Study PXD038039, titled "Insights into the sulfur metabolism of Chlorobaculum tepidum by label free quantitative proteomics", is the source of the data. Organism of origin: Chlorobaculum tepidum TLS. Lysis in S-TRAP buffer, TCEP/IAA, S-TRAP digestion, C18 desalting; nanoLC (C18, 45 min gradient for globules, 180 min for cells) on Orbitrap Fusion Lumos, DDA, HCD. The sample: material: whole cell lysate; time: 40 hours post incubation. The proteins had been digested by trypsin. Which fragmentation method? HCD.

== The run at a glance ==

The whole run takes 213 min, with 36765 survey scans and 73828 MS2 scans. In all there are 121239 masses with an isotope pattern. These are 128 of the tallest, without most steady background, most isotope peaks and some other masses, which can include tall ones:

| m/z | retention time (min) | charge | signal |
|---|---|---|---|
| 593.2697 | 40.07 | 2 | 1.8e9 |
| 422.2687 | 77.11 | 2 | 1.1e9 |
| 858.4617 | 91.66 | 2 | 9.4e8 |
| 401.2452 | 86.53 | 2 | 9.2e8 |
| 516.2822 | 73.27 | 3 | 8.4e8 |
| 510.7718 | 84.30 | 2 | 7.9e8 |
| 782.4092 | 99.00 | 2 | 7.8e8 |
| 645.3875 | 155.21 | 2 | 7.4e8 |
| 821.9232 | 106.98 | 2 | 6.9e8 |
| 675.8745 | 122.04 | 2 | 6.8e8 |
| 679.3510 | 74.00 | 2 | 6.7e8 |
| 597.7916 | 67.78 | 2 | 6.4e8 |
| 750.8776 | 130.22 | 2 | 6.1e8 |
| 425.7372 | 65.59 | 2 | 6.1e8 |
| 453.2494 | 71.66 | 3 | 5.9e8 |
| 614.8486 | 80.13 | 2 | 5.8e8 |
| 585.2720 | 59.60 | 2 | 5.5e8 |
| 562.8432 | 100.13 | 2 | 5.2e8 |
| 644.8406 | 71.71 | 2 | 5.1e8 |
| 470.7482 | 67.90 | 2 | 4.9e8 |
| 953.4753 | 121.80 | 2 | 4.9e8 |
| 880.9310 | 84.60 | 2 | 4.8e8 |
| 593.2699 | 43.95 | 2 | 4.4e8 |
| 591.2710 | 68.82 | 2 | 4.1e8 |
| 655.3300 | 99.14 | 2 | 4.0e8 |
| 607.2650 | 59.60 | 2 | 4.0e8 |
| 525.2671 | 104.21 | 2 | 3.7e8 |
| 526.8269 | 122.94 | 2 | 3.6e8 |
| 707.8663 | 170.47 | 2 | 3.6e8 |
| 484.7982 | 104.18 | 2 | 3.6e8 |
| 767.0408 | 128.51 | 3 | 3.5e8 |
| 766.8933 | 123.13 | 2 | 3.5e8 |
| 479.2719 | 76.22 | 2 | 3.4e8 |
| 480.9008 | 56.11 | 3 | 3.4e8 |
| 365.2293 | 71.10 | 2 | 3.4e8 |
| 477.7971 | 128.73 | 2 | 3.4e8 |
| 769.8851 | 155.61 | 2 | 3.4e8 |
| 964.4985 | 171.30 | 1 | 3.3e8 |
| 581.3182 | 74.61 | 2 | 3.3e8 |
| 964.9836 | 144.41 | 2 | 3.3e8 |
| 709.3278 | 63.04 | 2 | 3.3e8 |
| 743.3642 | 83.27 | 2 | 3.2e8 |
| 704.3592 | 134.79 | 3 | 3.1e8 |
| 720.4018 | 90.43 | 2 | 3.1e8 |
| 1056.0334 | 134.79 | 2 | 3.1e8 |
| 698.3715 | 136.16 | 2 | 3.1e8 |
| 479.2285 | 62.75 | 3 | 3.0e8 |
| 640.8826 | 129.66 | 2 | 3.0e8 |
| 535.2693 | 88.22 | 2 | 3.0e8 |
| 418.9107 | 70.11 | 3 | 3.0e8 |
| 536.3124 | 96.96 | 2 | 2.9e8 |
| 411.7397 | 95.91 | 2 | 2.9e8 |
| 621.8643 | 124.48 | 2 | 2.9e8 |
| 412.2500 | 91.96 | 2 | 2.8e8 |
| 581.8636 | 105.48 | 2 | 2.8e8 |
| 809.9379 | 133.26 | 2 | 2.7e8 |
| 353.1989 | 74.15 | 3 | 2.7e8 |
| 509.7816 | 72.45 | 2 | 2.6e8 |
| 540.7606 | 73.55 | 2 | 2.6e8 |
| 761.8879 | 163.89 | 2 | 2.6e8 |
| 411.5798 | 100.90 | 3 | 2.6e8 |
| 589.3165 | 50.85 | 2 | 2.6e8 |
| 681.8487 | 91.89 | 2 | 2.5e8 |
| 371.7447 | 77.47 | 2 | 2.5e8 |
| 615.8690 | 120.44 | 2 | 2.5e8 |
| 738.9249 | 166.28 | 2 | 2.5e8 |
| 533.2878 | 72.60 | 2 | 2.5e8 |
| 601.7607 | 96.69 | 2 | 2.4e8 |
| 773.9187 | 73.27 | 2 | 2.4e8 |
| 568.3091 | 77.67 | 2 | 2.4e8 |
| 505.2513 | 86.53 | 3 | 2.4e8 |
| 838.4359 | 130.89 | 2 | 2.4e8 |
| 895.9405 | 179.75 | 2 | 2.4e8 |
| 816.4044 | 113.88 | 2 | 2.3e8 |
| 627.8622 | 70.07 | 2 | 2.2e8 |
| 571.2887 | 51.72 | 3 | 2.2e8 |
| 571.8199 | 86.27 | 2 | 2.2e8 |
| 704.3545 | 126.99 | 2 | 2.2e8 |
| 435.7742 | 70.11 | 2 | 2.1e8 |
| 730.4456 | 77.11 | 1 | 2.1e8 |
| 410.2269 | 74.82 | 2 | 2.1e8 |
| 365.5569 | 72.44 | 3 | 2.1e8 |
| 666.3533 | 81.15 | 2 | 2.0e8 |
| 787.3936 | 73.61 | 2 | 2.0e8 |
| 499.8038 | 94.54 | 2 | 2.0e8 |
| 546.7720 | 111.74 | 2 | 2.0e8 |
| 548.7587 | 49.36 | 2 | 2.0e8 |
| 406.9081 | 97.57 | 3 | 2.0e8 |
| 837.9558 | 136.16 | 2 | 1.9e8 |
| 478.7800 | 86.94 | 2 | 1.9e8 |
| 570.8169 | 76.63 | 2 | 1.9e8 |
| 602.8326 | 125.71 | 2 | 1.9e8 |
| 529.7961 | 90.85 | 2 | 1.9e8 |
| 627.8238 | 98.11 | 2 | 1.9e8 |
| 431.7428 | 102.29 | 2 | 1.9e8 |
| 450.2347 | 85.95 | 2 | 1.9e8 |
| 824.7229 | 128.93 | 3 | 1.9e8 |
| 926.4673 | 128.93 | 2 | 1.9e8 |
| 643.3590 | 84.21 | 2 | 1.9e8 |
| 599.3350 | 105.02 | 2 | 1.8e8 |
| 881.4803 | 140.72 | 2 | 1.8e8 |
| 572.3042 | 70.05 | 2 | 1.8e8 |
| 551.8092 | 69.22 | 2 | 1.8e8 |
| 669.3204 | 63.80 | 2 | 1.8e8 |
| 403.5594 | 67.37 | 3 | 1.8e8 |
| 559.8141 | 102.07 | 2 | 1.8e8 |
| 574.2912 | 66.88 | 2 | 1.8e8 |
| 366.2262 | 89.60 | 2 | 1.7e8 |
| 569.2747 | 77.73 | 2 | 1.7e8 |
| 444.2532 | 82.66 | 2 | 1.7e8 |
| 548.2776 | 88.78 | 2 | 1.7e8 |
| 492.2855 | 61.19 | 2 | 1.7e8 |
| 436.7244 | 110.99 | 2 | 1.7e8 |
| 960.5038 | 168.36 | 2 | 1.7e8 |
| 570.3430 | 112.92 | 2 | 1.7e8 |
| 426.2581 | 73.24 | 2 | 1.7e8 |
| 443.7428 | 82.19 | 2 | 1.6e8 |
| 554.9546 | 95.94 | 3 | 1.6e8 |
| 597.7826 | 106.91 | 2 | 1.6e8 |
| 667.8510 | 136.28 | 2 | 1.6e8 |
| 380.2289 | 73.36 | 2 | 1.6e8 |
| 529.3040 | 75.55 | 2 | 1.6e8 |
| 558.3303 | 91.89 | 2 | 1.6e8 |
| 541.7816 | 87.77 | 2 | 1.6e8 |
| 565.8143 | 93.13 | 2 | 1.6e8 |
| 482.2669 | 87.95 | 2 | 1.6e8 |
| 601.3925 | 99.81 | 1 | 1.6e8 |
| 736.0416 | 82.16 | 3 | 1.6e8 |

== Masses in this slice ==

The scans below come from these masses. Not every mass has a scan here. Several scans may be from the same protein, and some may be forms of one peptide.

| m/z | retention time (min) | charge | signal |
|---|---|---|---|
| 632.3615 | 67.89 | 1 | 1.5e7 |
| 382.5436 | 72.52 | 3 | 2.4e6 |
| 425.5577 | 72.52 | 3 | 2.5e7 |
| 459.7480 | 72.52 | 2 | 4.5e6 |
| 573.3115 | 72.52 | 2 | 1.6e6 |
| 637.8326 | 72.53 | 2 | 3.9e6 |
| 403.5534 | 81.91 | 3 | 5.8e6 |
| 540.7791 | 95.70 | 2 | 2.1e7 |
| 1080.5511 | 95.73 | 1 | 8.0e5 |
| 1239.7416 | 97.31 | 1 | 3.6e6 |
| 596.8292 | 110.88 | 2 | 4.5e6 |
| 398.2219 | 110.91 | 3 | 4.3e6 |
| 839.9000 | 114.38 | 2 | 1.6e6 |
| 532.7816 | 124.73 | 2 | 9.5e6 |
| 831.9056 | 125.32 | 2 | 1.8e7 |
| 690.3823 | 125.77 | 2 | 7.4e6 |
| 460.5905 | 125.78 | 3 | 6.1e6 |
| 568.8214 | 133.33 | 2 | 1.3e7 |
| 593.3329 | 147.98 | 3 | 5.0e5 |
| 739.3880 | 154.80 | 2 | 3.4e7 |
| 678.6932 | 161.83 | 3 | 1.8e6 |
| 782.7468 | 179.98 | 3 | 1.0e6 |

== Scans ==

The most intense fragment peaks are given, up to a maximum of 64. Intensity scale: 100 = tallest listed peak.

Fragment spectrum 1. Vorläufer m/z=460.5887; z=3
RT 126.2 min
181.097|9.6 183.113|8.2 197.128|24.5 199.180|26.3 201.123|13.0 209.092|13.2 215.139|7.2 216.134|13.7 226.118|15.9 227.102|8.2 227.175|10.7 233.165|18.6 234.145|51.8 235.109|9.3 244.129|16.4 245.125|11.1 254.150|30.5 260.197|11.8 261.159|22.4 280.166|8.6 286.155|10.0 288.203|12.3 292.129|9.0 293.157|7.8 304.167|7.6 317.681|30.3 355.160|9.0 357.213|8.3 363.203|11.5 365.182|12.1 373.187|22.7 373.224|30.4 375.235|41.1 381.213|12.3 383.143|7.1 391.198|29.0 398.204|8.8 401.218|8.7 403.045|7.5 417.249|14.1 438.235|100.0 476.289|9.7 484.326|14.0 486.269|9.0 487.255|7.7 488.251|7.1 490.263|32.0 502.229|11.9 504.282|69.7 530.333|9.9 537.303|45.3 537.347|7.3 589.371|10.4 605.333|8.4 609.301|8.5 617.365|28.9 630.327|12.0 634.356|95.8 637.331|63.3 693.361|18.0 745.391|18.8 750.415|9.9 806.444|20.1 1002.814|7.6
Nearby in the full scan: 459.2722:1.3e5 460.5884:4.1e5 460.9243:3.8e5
Peak identities: y(2) = 234.145, y(3) = 381.213, y(4) = 438.235, y(5) = 537.303, y(6) = 634.356, y(6)++ = 317.681, b(2) = 244.129, b(3) = 391.198, b(4) = 504.282, b(5) = 617.365, y(7)-H2O = 745.391, b(2)-H2O = 226.118, b(2)-NH3 = 227.102, b(3)-H2O = 373.187, b(4)-H2O = 486.269, b(4)-NH3 = 487.255, a(2) = 216.134, a(3) = 363.203, a(4) = 476.289, a(5) = 589.371, int(PV) = 197.128, int(LI-CO) = 199.180, int(LI) = 227.175, int(FL-CO) = 233.165, int(FS) = 235.109, int(PVG) = 254.150, int(FL) = 261.159, int(GFS) = 292.129, int(VGF) = 304.167, int(PVGF) = 401.218, int(PVGFS) = 488.251
Sequence: DKFLIEPVGFSK, 0.99
Source protein: Alpha oxoglutarate ferredoxin oxidoreductase, alpha subunit (CT0163, Q8KG07)

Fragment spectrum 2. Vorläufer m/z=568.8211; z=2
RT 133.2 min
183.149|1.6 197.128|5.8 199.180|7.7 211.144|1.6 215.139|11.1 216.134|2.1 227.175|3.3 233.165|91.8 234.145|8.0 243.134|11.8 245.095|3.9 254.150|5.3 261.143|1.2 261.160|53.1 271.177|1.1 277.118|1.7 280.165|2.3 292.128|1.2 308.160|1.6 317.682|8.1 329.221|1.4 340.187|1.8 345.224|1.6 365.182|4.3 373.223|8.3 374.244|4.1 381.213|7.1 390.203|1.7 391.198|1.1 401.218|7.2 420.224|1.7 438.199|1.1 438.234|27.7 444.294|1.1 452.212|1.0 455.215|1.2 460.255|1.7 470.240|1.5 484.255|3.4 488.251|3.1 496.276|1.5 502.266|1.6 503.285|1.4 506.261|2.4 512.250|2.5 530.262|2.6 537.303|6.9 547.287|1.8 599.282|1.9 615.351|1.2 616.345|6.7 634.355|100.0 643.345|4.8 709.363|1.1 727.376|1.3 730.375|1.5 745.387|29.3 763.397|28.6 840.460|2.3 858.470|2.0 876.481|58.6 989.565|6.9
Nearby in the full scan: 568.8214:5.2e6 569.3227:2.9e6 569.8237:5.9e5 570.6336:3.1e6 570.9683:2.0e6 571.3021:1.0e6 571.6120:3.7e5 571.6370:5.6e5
Relative to scan 1, this peptide measures about 243.12 Da lighter. The peaks in common include scan 1's y(2), y(3), y(4), y(5), y(6) and y(6)++. Shifted by that mass: that scan's b(4) to 261.160 (b(2) here), b(5) to 374.244 (b(3) here).
Peak identities: y(2) = 234.145, y(3) = 381.213, y(4) = 438.234, y(5) = 537.303, y(6) = 634.355, y(6)++ = 317.682, y(7) = 763.397, y(8) = 876.481, y(9) = 989.565, b(2) = 261.160, b(3) = 374.244, b(4) = 503.285, y(2)-H2O = 216.134, y(4)-H2O = 420.224, y(6)-H2O = 616.345, y(7)-H2O = 745.387, y(8)-H2O = 858.470, a(2) = 233.165, int(PV) = 197.128, int(LI-CO) = 199.180, int(IE-CO) = 215.139, int(LI) = 227.175, int(IE) = 243.134, int(PVG) = 254.150, int(GFS) = 292.128, int(IEP) = 340.187, int(VGFS) = 391.198, int(PVGF) = 401.218, int(PVGFS) = 488.251
Sequence: FLIEPVGFSK, 0.99
Source protein: Alpha oxoglutarate ferredoxin oxidoreductase, alpha subunit (CT0163, Q8KG07)

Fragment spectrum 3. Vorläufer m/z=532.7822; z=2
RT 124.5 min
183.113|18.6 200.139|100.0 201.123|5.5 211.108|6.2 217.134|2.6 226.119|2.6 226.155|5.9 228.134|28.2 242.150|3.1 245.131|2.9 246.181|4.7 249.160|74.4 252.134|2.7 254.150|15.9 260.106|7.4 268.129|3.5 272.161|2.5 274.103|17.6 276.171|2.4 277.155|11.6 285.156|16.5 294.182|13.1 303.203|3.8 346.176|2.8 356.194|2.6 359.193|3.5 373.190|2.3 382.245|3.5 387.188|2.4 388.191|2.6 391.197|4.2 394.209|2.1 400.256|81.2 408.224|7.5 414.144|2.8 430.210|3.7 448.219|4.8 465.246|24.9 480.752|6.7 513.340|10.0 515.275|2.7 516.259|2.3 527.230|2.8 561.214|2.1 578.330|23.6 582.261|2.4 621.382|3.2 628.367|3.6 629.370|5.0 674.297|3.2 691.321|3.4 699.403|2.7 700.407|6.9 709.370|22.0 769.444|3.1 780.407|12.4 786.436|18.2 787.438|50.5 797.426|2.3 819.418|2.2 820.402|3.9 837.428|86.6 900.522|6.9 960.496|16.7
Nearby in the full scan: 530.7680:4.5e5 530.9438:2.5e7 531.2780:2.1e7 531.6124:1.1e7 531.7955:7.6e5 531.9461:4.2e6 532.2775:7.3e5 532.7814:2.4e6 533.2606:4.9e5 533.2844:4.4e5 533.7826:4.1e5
Peak identities: y(2) = 294.182, y(3) = 408.224, y(4) = 465.246, y(5) = 578.330, y(6) = 709.370, y(7) = 780.407, y(8) = 837.428, b(2) = 228.134, b(3) = 285.156, b(4) = 356.194, y(2)-H2O = 276.171, y(2)-NH3 = 277.155, y(3)-NH3 = 391.197, y(4)-NH3 = 448.219, y(8)-NH3 = 820.402, b(2)-NH3 = 211.108, b(3)-NH3 = 268.129, a(2) = 200.139, int(LGA) = 242.150, int(ML) = 245.131, int(GAM) = 260.106, int(LGAM) = 373.190
Sequence: NLGAMLGNFK, 0.99
Source protein: Alpha oxoglutarate ferredoxin oxidoreductase, alpha subunit (CT0163, Q8KG07)

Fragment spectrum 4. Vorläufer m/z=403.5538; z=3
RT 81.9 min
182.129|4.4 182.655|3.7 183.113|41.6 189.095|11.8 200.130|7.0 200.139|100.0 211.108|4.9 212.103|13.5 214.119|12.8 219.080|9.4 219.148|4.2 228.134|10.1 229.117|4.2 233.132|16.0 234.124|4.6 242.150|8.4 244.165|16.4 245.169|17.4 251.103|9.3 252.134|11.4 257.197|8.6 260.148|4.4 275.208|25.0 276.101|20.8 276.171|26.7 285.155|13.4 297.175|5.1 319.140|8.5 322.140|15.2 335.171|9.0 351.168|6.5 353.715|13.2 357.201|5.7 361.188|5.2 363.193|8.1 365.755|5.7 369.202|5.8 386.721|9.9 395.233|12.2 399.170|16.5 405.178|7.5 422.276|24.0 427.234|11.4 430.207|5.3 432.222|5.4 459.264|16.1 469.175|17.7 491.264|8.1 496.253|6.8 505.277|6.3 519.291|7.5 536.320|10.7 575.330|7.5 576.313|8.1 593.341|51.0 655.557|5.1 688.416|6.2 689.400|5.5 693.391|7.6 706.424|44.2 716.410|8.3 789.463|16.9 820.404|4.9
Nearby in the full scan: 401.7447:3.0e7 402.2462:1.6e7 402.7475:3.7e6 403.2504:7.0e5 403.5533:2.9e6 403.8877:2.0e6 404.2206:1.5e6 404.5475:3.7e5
Peak identities: y(2) = 275.208, y(3) = 422.276, y(4) = 536.320, y(5) = 593.341, y(5)++ = 297.175, y(6) = 706.424, y(6)++ = 353.715, y(7)++ = 427.234, y(9)++ = 491.264, b(2) = 228.134, b(3) = 285.155, y(2)-H2O = 257.197, y(4)-NH3 = 519.291, y(4)-NH3++ = 260.148, y(5)-NH3 = 576.313, y(6)-NH3 = 689.400, y(7)-CH4SO = 789.463, y(7)-CH4SO++ = 395.233, y(9)-CH4SO++ = 459.264, b(2)-NH3 = 211.108, a(2) = 200.139, int(AM(ox)) = 219.080, int(LGA) = 242.150, int(GAM(ox)) = 276.101, int(FK) = 276.171, int(GNF) = 319.140, int(LGNF) = 432.222
Sequence: NLGAM(ox)LGNFKK, 0.99
Source protein: Alpha oxoglutarate ferredoxin oxidoreductase, alpha subunit (CT0163, Q8KG07)

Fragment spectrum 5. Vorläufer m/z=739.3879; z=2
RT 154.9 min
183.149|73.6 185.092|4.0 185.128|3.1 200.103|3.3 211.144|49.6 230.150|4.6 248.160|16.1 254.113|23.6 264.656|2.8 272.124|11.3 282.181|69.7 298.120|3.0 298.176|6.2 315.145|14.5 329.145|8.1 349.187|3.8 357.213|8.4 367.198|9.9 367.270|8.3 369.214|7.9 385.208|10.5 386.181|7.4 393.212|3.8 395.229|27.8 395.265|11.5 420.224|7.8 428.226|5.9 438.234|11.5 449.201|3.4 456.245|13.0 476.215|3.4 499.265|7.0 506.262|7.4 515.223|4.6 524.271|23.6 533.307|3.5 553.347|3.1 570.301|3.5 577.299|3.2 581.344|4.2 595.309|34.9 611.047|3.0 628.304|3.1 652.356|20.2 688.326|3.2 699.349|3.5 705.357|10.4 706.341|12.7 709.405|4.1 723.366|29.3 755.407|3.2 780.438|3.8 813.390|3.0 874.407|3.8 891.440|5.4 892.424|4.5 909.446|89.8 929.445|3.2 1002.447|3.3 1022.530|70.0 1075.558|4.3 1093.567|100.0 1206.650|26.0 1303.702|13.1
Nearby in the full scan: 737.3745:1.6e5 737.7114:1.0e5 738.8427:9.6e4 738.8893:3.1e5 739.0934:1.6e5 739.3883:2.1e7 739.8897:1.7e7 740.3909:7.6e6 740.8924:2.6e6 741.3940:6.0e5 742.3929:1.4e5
Peak identities: y(2) = 248.160, y(3) = 395.229, y(4) = 524.271, y(5) = 595.309, y(6) = 723.366, y(7) = 909.446, y(8) = 1022.530, y(9) = 1093.567, y(10) = 1206.650, y(11) = 1303.702, y(11)++ = 652.356, b(3) = 272.124, b(4) = 385.208, b(5) = 456.245, b(7) = 755.407, y(2)-H2O = 230.150, y(4)-H2O = 506.262, y(5)-H2O = 577.299, y(6)-H2O = 705.357, y(6)-NH3 = 706.341, y(7)-H2O = 891.440, y(7)-NH3 = 892.424, y(9)-H2O = 1075.558, b(3)-H2O = 254.113, b(4)-H2O = 367.198, b(5)-H2O = 438.234, a(4) = 357.213, int(PL-CO) = 183.149, int(SP) = 185.092, int(LA) = 185.128, int(QA) = 200.103, int(PL) = 211.144, int(PLA) = 282.181, int(SPL) = 298.176, int(WQ) = 315.145, int(QAE) = 329.145, int(SPLA) = 369.214, int(WQA) = 386.181, int(PLAL) = 395.265, int(LWQ) = 428.226, int(AEFT) = 449.201, int(QAEF) = 476.215, int(ALWQ) = 499.265, int(WQAE) = 515.223, int(PLALW) = 581.344, int(PLALWQ) = 709.405
Sequence: SSPLALWQAEFTK, 0.99
Source protein: Porphobilinogen deaminase (hemC, Q8KCJ4)

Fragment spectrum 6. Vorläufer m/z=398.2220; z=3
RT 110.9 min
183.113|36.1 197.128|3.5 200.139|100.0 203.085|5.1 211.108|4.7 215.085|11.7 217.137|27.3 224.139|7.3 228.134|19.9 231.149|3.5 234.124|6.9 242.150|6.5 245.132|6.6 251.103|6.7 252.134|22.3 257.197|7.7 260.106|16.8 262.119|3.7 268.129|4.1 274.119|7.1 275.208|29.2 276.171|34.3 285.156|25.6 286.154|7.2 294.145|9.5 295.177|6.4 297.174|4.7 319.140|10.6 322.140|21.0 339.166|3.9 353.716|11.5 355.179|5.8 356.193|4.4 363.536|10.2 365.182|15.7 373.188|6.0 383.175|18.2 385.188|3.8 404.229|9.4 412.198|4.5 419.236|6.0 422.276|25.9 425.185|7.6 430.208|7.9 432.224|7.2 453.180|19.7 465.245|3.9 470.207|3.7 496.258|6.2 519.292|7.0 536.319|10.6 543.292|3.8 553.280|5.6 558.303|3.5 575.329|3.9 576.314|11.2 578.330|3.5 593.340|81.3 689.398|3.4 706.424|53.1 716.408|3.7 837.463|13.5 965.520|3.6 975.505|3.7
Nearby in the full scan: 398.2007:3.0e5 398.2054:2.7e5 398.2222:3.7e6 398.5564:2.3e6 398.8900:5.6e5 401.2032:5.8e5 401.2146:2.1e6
Relative to scan 4, this peptide measures about 16.00 Da lighter. Shared peaks include that scan's b(3), y(2), y(3), y(4), y(5), y(5)++, y(6) and y(6)++. Shifted by that mass, divided by the ion's charge: scan 4's y(7)++ to 419.236.
Peak identities: y(2) = 275.208, y(3) = 422.276, y(4) = 536.319, y(5) = 593.340, y(5)++ = 297.174, y(6) = 706.424, y(6)++ = 353.716, y(7) = 837.463, y(7)++ = 419.236, y(9) = 965.520, b(2) = 228.134, b(3) = 285.156, b(4) = 356.193, y(2)-H2O = 257.197, y(4)-NH3 = 519.292, y(5)-NH3 = 576.314, y(6)-NH3 = 689.398, b(2)-NH3 = 211.108, b(3)-NH3 = 268.129, b(4)-NH3 = 339.166, b(5)-NH3 = 470.207, a(2) = 200.139, int(AM) = 203.085, int(ML-CO) = 217.137, int(NF-CO) = 234.124, int(LGA) = 242.150, int(ML) = 245.132, int(GAM) = 260.106, int(NF) = 262.119, int(FK) = 276.171, int(GNF) = 319.140, int(LGAM) = 373.188, int(LGNF) = 432.224
Sequence: NLGAMLGNFKK, 0.99
Source protein: Alpha oxoglutarate ferredoxin oxidoreductase, alpha subunit (CT0163, Q8KG07)

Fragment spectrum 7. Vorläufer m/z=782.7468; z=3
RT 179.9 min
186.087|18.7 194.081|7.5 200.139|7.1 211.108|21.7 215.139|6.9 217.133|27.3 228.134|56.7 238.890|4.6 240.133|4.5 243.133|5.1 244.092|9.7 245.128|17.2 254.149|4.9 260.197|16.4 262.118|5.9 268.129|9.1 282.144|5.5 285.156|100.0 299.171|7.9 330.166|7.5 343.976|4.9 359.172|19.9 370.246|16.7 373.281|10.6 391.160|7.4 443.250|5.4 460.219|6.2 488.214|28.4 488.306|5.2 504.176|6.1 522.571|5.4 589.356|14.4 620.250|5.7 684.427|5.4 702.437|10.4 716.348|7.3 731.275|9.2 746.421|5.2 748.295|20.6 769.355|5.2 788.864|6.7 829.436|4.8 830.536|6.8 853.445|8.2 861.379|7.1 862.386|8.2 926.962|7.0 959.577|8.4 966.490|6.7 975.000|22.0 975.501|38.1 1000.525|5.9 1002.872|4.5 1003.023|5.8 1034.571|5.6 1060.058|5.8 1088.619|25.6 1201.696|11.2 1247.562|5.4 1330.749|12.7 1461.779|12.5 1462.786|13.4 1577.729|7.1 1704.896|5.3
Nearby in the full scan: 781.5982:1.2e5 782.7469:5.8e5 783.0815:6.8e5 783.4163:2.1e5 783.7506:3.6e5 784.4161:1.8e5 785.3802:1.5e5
Peak identities: y(2) = 260.197, y(3) = 373.281, y(4) = 488.306, y(5) = 589.356, y(6) = 702.437, y(7) = 830.536, y(8) = 959.577, y(9) = 1088.619, y(10) = 1201.696, y(11) = 1330.749, y(12) = 1461.779, y(16)++ = 975.000, y(18)++ = 1060.058, b(2) = 228.134, b(3) = 285.156, y(6)-H2O = 684.427, y(16)-NH3++ = 966.490, b(2)-NH3 = 211.108, b(3)-NH3 = 268.129, a(2) = 200.139, int(QG) = 186.087, int(IT) = 215.139, int(PF-CO) = 217.133, int(EI) = 243.133, int(NE) = 244.092, int(PF) = 245.128, int(FN) = 262.118, int(QGL) = 299.171, int(ITD) = 330.166, int(PFN) = 359.172, int(FNE) = 391.160, int(ITDI) = 443.250, int(PFNE) = 488.214, int(NEME) = 504.176, int(PFNEME) = 748.295, y(16)++ M+1 = 975.501, y(12) M+1 = 1462.786
Sequence: VQGLPFNEMEIEEKITDILK, 0.99
Source protein: Alpha oxoglutarate ferredoxin oxidoreductase, alpha subunit (CT0163, Q8KG07)

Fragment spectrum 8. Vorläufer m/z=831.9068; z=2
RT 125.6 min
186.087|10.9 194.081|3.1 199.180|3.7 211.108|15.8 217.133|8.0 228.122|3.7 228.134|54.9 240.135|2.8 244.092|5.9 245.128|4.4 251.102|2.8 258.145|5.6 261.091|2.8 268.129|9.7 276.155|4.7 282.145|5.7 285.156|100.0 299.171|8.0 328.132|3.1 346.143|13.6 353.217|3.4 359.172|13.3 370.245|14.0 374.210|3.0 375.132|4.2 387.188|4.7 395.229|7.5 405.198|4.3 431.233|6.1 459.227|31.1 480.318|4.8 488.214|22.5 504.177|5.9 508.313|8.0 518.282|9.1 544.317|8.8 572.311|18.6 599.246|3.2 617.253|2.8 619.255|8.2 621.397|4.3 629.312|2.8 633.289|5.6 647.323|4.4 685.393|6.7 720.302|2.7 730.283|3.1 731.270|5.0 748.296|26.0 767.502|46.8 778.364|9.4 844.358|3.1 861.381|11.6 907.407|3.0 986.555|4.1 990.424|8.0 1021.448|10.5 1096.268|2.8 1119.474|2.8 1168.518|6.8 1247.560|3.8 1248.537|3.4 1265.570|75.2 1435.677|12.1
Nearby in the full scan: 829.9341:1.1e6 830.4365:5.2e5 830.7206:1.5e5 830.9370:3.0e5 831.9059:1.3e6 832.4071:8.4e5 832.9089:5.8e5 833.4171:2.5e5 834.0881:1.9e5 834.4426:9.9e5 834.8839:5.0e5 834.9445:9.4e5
Relative to scan 7, the neutral mass is about 683.42 Da lighter. Recurring here: that scan's b(2) and b(3). Moved by the same mass: that scan's y(8) to 276.155 (y(2) here), y(9) to 405.198 (y(3) here), y(10) to 518.282 (y(4) here), y(11) to 647.323 (y(5) here), y(12) to 778.364 (y(6) here).
Peak identities: y(2) = 276.155, y(3) = 405.198, y(4) = 518.282, y(5) = 647.323, y(6) = 778.364, y(7) = 907.407, y(8) = 1021.448, y(9) = 1168.518, y(10) = 1265.570, y(10)++ = 633.289, y(12) = 1435.677, b(2) = 228.134, b(3) = 285.156, y(2)-H2O = 258.145, y(3)-H2O = 387.188, y(5)-H2O = 629.312, y(10)-H2O = 1247.560, y(10)-NH3 = 1248.537, b(2)-NH3 = 211.108, b(3)-NH3 = 268.129, int(QG) = 186.087, int(PF-CO) = 217.133, int(NE) = 244.092, int(PF) = 245.128, int(EM) = 261.091, int(QGL) = 299.171, int(PFN) = 359.172, int(NEM) = 375.132, int(PFNE) = 488.214, int(NEME) = 504.177, int(PFNEM) = 619.255, int(PFNEME) = 748.296
Sequence: VQGLPFNEMEIEEK, 0.99
Source protein: Alpha oxoglutarate ferredoxin oxidoreductase, alpha subunit (CT0163, Q8KG07)

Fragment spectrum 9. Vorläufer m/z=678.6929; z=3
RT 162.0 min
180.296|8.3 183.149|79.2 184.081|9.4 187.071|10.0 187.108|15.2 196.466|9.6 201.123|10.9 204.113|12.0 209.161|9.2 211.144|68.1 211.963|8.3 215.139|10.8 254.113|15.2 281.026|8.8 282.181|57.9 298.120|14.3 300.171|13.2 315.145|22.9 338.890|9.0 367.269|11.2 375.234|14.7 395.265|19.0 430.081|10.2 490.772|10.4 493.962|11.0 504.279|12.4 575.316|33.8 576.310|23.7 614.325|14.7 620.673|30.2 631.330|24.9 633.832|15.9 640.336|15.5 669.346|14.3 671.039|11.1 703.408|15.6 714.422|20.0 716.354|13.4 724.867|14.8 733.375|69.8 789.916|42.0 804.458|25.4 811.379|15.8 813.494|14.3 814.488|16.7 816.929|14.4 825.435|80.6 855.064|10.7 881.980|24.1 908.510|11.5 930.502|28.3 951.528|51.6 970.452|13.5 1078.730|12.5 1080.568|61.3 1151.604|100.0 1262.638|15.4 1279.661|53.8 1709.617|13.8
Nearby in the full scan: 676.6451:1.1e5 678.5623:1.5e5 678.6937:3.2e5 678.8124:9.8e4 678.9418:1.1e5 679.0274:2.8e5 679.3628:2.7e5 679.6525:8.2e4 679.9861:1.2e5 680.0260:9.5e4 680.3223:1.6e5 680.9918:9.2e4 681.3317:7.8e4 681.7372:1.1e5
Compared with scan 5, the neutral mass is about 556.30 Da heavier. Shifted by that mass: scan 5's y(2) to 804.458 (y(7) here), y(3) to 951.528 (y(8) here), y(4) to 1080.568 (y(9) here), y(5) to 1151.604 (y(10) here), y(6) to 1279.661 (y(11) here).
Peak identities: y(3) = 375.234, y(4) = 504.279, y(5) = 575.316, y(6) = 703.408, y(7) = 804.458, y(8) = 951.528, y(9) = 1080.568, y(10) = 1151.604, y(10)++ = 576.310, y(11) = 1279.661, y(11)++ = 640.336, y(12)++ = 733.375, y(13)++ = 789.916, y(14)++ = 825.435, y(15)++ = 881.980, y(16)++ = 930.502, y(16)+++ = 620.673, y(11)-NH3 = 1262.638, y(11)-H2O++ = 631.330, y(12)-NH3++ = 724.867, y(14)-NH3++ = 816.929, b(3)-H2O = 254.113, int(PL-CO) = 183.149, int(LS) = 201.123, int(PL) = 211.144, int(PLA) = 282.181, int(LW) = 300.171, int(WQ) = 315.145, int(PLAL) = 395.265
Sequence: SSPLALWQAEFTKAELSR, 0.99
Source protein: Porphobilinogen deaminase (hemC, Q8KCJ4)

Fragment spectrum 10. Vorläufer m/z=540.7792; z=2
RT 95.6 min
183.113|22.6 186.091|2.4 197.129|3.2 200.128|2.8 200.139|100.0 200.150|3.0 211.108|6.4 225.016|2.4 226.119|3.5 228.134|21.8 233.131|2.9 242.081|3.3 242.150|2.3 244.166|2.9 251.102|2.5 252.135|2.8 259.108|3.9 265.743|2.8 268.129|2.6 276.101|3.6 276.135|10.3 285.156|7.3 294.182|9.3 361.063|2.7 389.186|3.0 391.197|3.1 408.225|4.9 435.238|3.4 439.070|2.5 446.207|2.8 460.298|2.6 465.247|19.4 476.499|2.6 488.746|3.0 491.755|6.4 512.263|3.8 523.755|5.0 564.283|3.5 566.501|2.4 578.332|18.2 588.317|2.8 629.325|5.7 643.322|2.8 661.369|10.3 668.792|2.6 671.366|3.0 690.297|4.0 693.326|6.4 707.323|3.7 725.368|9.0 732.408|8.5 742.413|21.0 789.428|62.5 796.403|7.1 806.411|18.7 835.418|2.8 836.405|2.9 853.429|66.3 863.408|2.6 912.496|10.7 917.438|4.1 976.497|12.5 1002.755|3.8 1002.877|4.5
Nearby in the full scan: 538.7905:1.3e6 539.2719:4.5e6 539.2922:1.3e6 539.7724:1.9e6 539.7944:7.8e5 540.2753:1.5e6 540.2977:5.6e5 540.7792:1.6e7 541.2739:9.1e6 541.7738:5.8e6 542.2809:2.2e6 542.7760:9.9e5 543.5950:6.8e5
Against scan 3, this peptide measures about 15.99 Da heavier. Recurring here: that scan's b(2), b(3), y(2), y(3), y(4) and y(5). Shifted by that mass: scan 3's y(6) to 725.368, y(7) to 796.403, y(8) to 853.429.
Peak identities: y(2) = 294.182, y(3) = 408.225, y(4) = 465.247, y(5) = 578.332, y(6) = 725.368, y(7) = 796.403, y(8) = 853.429, b(2) = 228.134, b(3) = 285.156, y(3)-NH3 = 391.197, y(6)-CH4SO = 661.369, y(7)-CH4SO = 732.408, y(8)-CH4SO = 789.428, y(8)-NH3 = 836.405, b(2)-NH3 = 211.108, b(3)-NH3 = 268.129, a(2) = 200.139, int(LGA) = 242.150, int(GAM(ox)) = 276.101, int(LGAM(ox)) = 389.186
Sequence: NLGAM(ox)LGNFK, 0.99
Source protein: Alpha oxoglutarate ferredoxin oxidoreductase, alpha subunit (CT0163, Q8KG07)
Looks chimeric with: FQLEEM(ox)LR [z=2] - b(2) = 276.135, y(3) = 435.238, y(4) = 564.283, y(5) = 693.326, y(6) = 806.411

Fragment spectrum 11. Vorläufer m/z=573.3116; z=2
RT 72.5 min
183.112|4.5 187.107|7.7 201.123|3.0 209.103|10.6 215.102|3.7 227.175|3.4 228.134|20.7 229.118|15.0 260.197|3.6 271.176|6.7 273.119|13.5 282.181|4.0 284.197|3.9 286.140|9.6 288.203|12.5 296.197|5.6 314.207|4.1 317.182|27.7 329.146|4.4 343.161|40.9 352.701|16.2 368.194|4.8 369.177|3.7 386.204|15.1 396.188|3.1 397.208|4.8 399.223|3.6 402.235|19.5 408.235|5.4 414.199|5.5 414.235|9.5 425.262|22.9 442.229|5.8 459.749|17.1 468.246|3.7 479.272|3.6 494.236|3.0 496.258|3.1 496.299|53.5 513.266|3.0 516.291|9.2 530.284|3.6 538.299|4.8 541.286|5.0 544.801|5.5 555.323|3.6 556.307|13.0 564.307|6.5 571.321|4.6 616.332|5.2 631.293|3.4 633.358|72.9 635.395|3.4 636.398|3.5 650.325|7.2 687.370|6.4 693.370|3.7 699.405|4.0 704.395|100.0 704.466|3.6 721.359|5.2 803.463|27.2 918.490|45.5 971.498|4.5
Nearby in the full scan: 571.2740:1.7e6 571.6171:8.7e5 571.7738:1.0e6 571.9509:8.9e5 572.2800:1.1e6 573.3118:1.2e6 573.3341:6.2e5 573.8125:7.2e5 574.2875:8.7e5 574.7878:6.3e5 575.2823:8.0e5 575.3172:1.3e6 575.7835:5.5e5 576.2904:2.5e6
Peak identities: y(2) = 288.203, y(3) = 425.262, y(4) = 496.299, y(5) = 633.358, y(5)++ = 317.182, y(6) = 704.395, y(6)++ = 352.701, y(7) = 803.463, y(7)++ = 402.235, y(8) = 918.490, y(8)++ = 459.749, y(9)++ = 516.291, y(10)++ = 544.801, b(3) = 228.134, b(4) = 343.161, b(5) = 442.229, b(6) = 513.266, b(7) = 650.325, b(8) = 721.359, b(10) = 971.498, y(2)-NH3 = 271.176, y(3)-NH3 = 408.235, y(4)-NH3 = 479.272, y(5)-NH3 = 616.332, y(6)-NH3 = 687.370, a(5) = 414.235, a(8) = 693.370, prec-H2O++ = 564.307, int(DV-CO) = 187.107, int(LD-CO) = 201.123, int(AH) = 209.103, int(DV) = 215.102, int(LD) = 229.118, int(GLD) = 286.140, int(LDVA) = 399.223
Sequence: GGLDVAHAHLR, 0.99
Source protein: Alpha oxoglutarate ferredoxin oxidoreductase, alpha subunit (CT0163, Q8KG07)

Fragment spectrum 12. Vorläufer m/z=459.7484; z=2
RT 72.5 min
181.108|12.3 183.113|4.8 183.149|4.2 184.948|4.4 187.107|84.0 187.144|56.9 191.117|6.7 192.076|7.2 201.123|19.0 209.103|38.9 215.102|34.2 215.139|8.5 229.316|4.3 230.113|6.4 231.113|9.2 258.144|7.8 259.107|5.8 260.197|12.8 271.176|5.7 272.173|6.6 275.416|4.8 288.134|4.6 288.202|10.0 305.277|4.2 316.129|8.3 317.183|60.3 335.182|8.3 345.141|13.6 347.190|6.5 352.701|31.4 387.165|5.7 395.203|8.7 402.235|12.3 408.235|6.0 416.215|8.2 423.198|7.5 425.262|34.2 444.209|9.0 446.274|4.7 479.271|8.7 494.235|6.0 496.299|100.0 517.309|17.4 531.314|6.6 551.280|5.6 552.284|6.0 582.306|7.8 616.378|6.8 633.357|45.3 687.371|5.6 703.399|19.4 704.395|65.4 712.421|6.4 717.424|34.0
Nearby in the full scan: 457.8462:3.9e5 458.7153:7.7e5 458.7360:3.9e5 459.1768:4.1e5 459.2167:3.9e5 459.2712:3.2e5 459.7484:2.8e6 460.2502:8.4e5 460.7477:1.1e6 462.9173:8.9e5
Against scan 11, the neutral mass is about 227.13 Da lighter. The two peak together, so the shorter may have broken off the longer in the ion source. The peaks in common include that scan's y(2), y(3), y(4), y(5), y(5)++, y(6), y(6)++ and y(7)++. Shifted by that mass: that scan's b(5) to 215.102 (b(2) here), b(7) to 423.198 (b(4) here), b(8) to 494.235 (b(5) here).
Peak identities: y(2) = 288.202, y(3) = 425.262, y(4) = 496.299, y(5) = 633.357, y(5)++ = 317.183, y(6) = 704.395, y(6)++ = 352.701, y(7)++ = 402.235, b(2) = 215.102, b(4) = 423.198, b(5) = 494.235, y(2)-NH3 = 271.176, y(3)-NH3 = 408.235, y(4)-NH3 = 479.271, y(6)-NH3 = 687.371, a(2) = 187.107, a(3) = 258.144, a(4) = 395.203, int(AH-CO) = 181.108, int(AH) = 209.103
Sequence: DVAHAHLR, 0.99
Source protein: Alpha oxoglutarate ferredoxin oxidoreductase, alpha subunit (CT0163, Q8KG07)

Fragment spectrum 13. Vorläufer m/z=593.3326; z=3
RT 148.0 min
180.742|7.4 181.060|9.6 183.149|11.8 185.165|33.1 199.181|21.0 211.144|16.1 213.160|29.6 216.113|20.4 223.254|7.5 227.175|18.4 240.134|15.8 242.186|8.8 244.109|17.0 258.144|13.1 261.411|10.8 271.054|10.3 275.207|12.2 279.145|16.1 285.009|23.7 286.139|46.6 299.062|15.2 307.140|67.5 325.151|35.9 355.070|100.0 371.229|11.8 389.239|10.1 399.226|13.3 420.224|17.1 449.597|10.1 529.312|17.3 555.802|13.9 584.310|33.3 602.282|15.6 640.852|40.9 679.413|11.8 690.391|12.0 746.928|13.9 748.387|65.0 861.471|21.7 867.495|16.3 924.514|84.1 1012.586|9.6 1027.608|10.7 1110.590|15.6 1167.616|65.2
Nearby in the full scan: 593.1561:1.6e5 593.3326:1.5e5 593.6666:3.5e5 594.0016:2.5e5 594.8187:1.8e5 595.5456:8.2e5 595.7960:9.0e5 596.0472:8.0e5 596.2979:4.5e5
Peak identities: y(2) = 275.207, y(6) = 679.413, y(8) = 867.495, y(9) = 924.514, y(10) = 1110.590, y(10)++ = 555.802, y(11) = 1167.616, y(11)++ = 584.310, y(12)++ = 640.852, y(13)++ = 690.391, y(14)++ = 746.928, b(3) = 286.139, b(4) = 399.226, a(3) = 258.144, a(4) = 371.229
Sequence: GDLLVLGWGSTYGAIKK, 0.99
Source protein: Alpha oxoglutarate ferredoxin oxidoreductase, alpha subunit (CT0163, Q8KG07)

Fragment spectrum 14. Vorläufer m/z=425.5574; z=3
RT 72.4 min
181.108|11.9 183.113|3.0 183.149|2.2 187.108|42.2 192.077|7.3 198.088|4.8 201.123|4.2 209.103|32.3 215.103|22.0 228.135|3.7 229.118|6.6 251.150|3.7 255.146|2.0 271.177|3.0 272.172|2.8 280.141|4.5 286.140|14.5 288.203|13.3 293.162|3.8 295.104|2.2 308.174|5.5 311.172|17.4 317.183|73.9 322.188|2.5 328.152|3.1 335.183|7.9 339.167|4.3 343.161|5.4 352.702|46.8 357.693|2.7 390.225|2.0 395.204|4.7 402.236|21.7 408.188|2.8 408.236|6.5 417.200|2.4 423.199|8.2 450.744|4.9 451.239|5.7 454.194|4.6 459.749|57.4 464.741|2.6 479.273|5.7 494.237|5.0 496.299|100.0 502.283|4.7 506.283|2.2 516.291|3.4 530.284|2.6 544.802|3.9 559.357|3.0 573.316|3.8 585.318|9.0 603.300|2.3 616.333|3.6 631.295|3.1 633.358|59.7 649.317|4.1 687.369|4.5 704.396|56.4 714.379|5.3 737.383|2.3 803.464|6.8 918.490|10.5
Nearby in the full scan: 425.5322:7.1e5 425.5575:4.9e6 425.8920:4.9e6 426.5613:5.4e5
Relative to scan 11, the neutral mass is about 129.04 Da heavier. The two peak together, so the shorter may have broken off the longer in the ion source. Shared peaks include scan 11's y(6), y(6)++, y(7), y(7)++, y(8), y(8)++, y(9)++ and y(10)++.
Peak identities: y(2) = 288.203, y(4) = 496.299, y(5) = 633.358, y(5)++ = 317.183, y(6) = 704.396, y(6)++ = 352.702, y(7) = 803.464, y(7)++ = 402.236, y(8) = 918.490, y(8)++ = 459.749, y(9)++ = 516.291, y(10)++ = 544.802, y(11)++ = 573.316, b(10)++ = 494.237, y(2)-NH3 = 271.177, y(3)-NH3 = 408.236, y(4)-NH3 = 479.273, y(5)-NH3 = 616.333, y(6)-NH3 = 687.369, y(8)-H2O++ = 450.744, y(8)-NH3++ = 451.239, b(4)-H2O = 339.167, b(5)-H2O = 454.194, int(AH-CO) = 181.108, int(DV-CO) = 187.108, int(LD-CO) = 201.123, int(AH) = 209.103, int(DV) = 215.103, int(GGL) = 228.135, int(LD) = 229.118, int(HL) = 251.150, int(AHA) = 280.141, int(GLD) = 286.140, int(VAH) = 308.174, int(AHL) = 322.188, int(GGLD) = 343.161, int(AHAH) = 417.200, int(DVAH) = 423.199
Sequence: EGGLDVAHAHLR, 0.99
Source protein: Alpha oxoglutarate ferredoxin oxidoreductase, alpha subunit (CT0163, Q8KG07)

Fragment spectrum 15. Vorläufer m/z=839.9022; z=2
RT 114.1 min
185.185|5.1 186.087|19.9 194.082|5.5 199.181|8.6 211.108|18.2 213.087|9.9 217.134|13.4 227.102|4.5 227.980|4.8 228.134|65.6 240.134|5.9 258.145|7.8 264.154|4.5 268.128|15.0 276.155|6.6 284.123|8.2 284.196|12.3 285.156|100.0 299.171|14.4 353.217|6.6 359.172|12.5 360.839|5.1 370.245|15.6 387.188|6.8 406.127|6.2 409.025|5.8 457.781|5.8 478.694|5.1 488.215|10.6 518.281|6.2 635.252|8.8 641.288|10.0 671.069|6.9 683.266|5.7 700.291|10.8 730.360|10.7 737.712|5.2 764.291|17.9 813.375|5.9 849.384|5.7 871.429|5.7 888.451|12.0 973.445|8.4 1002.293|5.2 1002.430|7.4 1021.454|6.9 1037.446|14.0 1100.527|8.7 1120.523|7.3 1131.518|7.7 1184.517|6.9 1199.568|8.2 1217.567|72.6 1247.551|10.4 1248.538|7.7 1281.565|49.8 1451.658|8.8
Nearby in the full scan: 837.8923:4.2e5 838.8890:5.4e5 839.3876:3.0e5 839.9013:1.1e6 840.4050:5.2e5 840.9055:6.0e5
Relative to scan 8, this peptide measures about 15.99 Da heavier. Recurring here: scan 8's b(2), b(3), y(2) and y(4). Shifted by that mass, divided by the ion's charge: that scan's y(8) to 1037.446, y(9) to 1184.517, y(10) to 1281.565, y(10)++ to 641.288, y(12) to 1451.658.
Peak identities: y(2) = 276.155, y(4) = 518.281, y(8) = 1037.446, y(9) = 1184.517, y(10) = 1281.565, y(10)++ = 641.288, y(12) = 1451.658, b(2) = 228.134, b(3) = 285.156, y(2)-H2O = 258.145, y(3)-H2O = 387.188, y(6)-CH4SO = 730.360, y(8)-CH4SO = 973.445, y(10)-CH4SO = 1217.567, b(2)-NH3 = 211.108, b(3)-NH3 = 268.128, int(QG) = 186.087, int(QGL) = 299.171, int(PFN) = 359.172, int(EM(ox)E) = 406.127, int(PFNE) = 488.215, int(PFNEM(ox)) = 635.252, int(PFNEM(ox)E) = 764.291
Sequence: VQGLPFNEM(ox)EIEEK, 0.99
Source protein: Alpha oxoglutarate ferredoxin oxidoreductase, alpha subunit (CT0163, Q8KG07)

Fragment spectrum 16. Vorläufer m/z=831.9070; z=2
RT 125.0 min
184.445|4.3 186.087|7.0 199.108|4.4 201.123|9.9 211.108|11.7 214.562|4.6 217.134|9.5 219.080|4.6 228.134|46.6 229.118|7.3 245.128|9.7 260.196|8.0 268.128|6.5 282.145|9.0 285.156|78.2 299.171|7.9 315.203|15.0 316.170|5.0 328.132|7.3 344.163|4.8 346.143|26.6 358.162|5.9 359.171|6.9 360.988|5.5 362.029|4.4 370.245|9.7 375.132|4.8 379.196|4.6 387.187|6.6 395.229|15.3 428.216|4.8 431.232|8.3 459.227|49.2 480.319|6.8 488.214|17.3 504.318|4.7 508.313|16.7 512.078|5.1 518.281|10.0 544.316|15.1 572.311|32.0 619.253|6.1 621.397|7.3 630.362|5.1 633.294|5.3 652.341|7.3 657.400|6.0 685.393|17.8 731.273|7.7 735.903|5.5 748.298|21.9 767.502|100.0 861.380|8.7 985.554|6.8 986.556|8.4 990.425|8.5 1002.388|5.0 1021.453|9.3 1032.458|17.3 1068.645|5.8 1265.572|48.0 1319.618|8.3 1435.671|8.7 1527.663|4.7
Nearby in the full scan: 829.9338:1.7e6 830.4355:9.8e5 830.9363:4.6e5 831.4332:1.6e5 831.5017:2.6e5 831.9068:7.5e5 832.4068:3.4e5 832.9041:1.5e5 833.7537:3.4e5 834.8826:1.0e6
Same precursor as scan 8. Shared peaks include scan 8's b(2), b(3), y(4), y(8), y(10), y(10)++ and y(12).
Peak identities: y(4) = 518.281, y(8) = 1021.453, y(10) = 1265.572, y(10)++ = 633.294, y(12) = 1435.671, b(2) = 228.134, b(3) = 285.156, y(3)-H2O = 387.187, b(2)-NH3 = 211.108, b(3)-NH3 = 268.128, int(QGL) = 299.171, int(PFN) = 359.171, int(NEM) = 375.132, int(PFNE) = 488.214, int(PFNEM) = 619.253, int(PFNEME) = 748.298
Sequence: VQGLPFNEMEIEEK, 0.90
Source protein: Alpha oxoglutarate ferredoxin oxidoreductase, alpha subunit (CT0163, Q8KG07)

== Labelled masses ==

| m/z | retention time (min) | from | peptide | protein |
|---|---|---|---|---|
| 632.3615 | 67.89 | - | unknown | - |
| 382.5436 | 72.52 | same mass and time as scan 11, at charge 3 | GGLDVAHAHLR | Alpha oxoglutarate ferredoxin oxidoreductase, alpha subunit (Q8KG07) |
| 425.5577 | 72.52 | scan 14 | EGGLDVAHAHLR | Alpha oxoglutarate ferredoxin oxidoreductase, alpha subunit (Q8KG07) |
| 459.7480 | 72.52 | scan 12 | DVAHAHLR | Alpha oxoglutarate ferredoxin oxidoreductase, alpha subunit (Q8KG07) |
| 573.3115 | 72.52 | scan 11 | GGLDVAHAHLR | Alpha oxoglutarate ferredoxin oxidoreductase, alpha subunit (Q8KG07) |
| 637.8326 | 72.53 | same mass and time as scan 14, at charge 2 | EGGLDVAHAHLR | Alpha oxoglutarate ferredoxin oxidoreductase, alpha subunit (Q8KG07) |
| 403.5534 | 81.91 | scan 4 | NLGAM(ox)LGNFKK | Alpha oxoglutarate ferredoxin oxidoreductase, alpha subunit (Q8KG07) |
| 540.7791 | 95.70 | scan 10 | NLGAM(ox)LGNFK | Alpha oxoglutarate ferredoxin oxidoreductase, alpha subunit (Q8KG07) |
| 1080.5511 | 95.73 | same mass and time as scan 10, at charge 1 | NLGAM(ox)LGNFK | Alpha oxoglutarate ferredoxin oxidoreductase, alpha subunit (Q8KG07) |
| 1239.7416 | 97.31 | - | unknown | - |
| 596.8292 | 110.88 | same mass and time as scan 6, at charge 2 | NLGAMLGNFKK | Alpha oxoglutarate ferredoxin oxidoreductase, alpha subunit (Q8KG07) |
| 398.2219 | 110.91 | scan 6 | NLGAMLGNFKK | Alpha oxoglutarate ferredoxin oxidoreductase, alpha subunit (Q8KG07) |
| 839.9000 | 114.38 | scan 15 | VQGLPFNEM(ox)EIEEK | Alpha oxoglutarate ferredoxin oxidoreductase, alpha subunit (Q8KG07) |
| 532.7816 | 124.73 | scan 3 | NLGAMLGNFK | Alpha oxoglutarate ferredoxin oxidoreductase, alpha subunit (Q8KG07) |
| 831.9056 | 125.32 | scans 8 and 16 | VQGLPFNEMEIEEK | Alpha oxoglutarate ferredoxin oxidoreductase, alpha subunit (Q8KG07) |
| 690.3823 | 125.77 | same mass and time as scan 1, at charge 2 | DKFLIEPVGFSK | Alpha oxoglutarate ferredoxin oxidoreductase, alpha subunit (Q8KG07) |
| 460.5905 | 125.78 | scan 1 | DKFLIEPVGFSK | Alpha oxoglutarate ferredoxin oxidoreductase, alpha subunit (Q8KG07) |
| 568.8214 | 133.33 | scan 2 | FLIEPVGFSK | Alpha oxoglutarate ferredoxin oxidoreductase, alpha subunit (Q8KG07) |
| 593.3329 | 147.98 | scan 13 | GDLLVLGWGSTYGAIKK | Alpha oxoglutarate ferredoxin oxidoreductase, alpha subunit (Q8KG07) |
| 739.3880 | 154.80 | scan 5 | SSPLALWQAEFTK | hemC |
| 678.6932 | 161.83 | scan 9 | SSPLALWQAEFTKAELSR | hemC |
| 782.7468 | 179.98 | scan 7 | VQGLPFNEMEIEEKITDILK | Alpha oxoglutarate ferredoxin oxidoreductase, alpha subunit (Q8KG07) |

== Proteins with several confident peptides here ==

- Scans 1, 2, 3, 4, 6, 7, 8, 10, 11, 12, 13, 14, 15 and 16: 10 peptides of Alpha oxoglutarate ferredoxin oxidoreductase, alpha subunit (CT0163, Q8KG07). These scans cover residues 525-541, 548-559, 567-577 and 594-625 of its 627 residues.
- Scans 5 and 9: 2 peptides of Porphobilinogen deaminase (hemC, Q8KCJ4). These scans cover residues 11-28 of its 312 residues.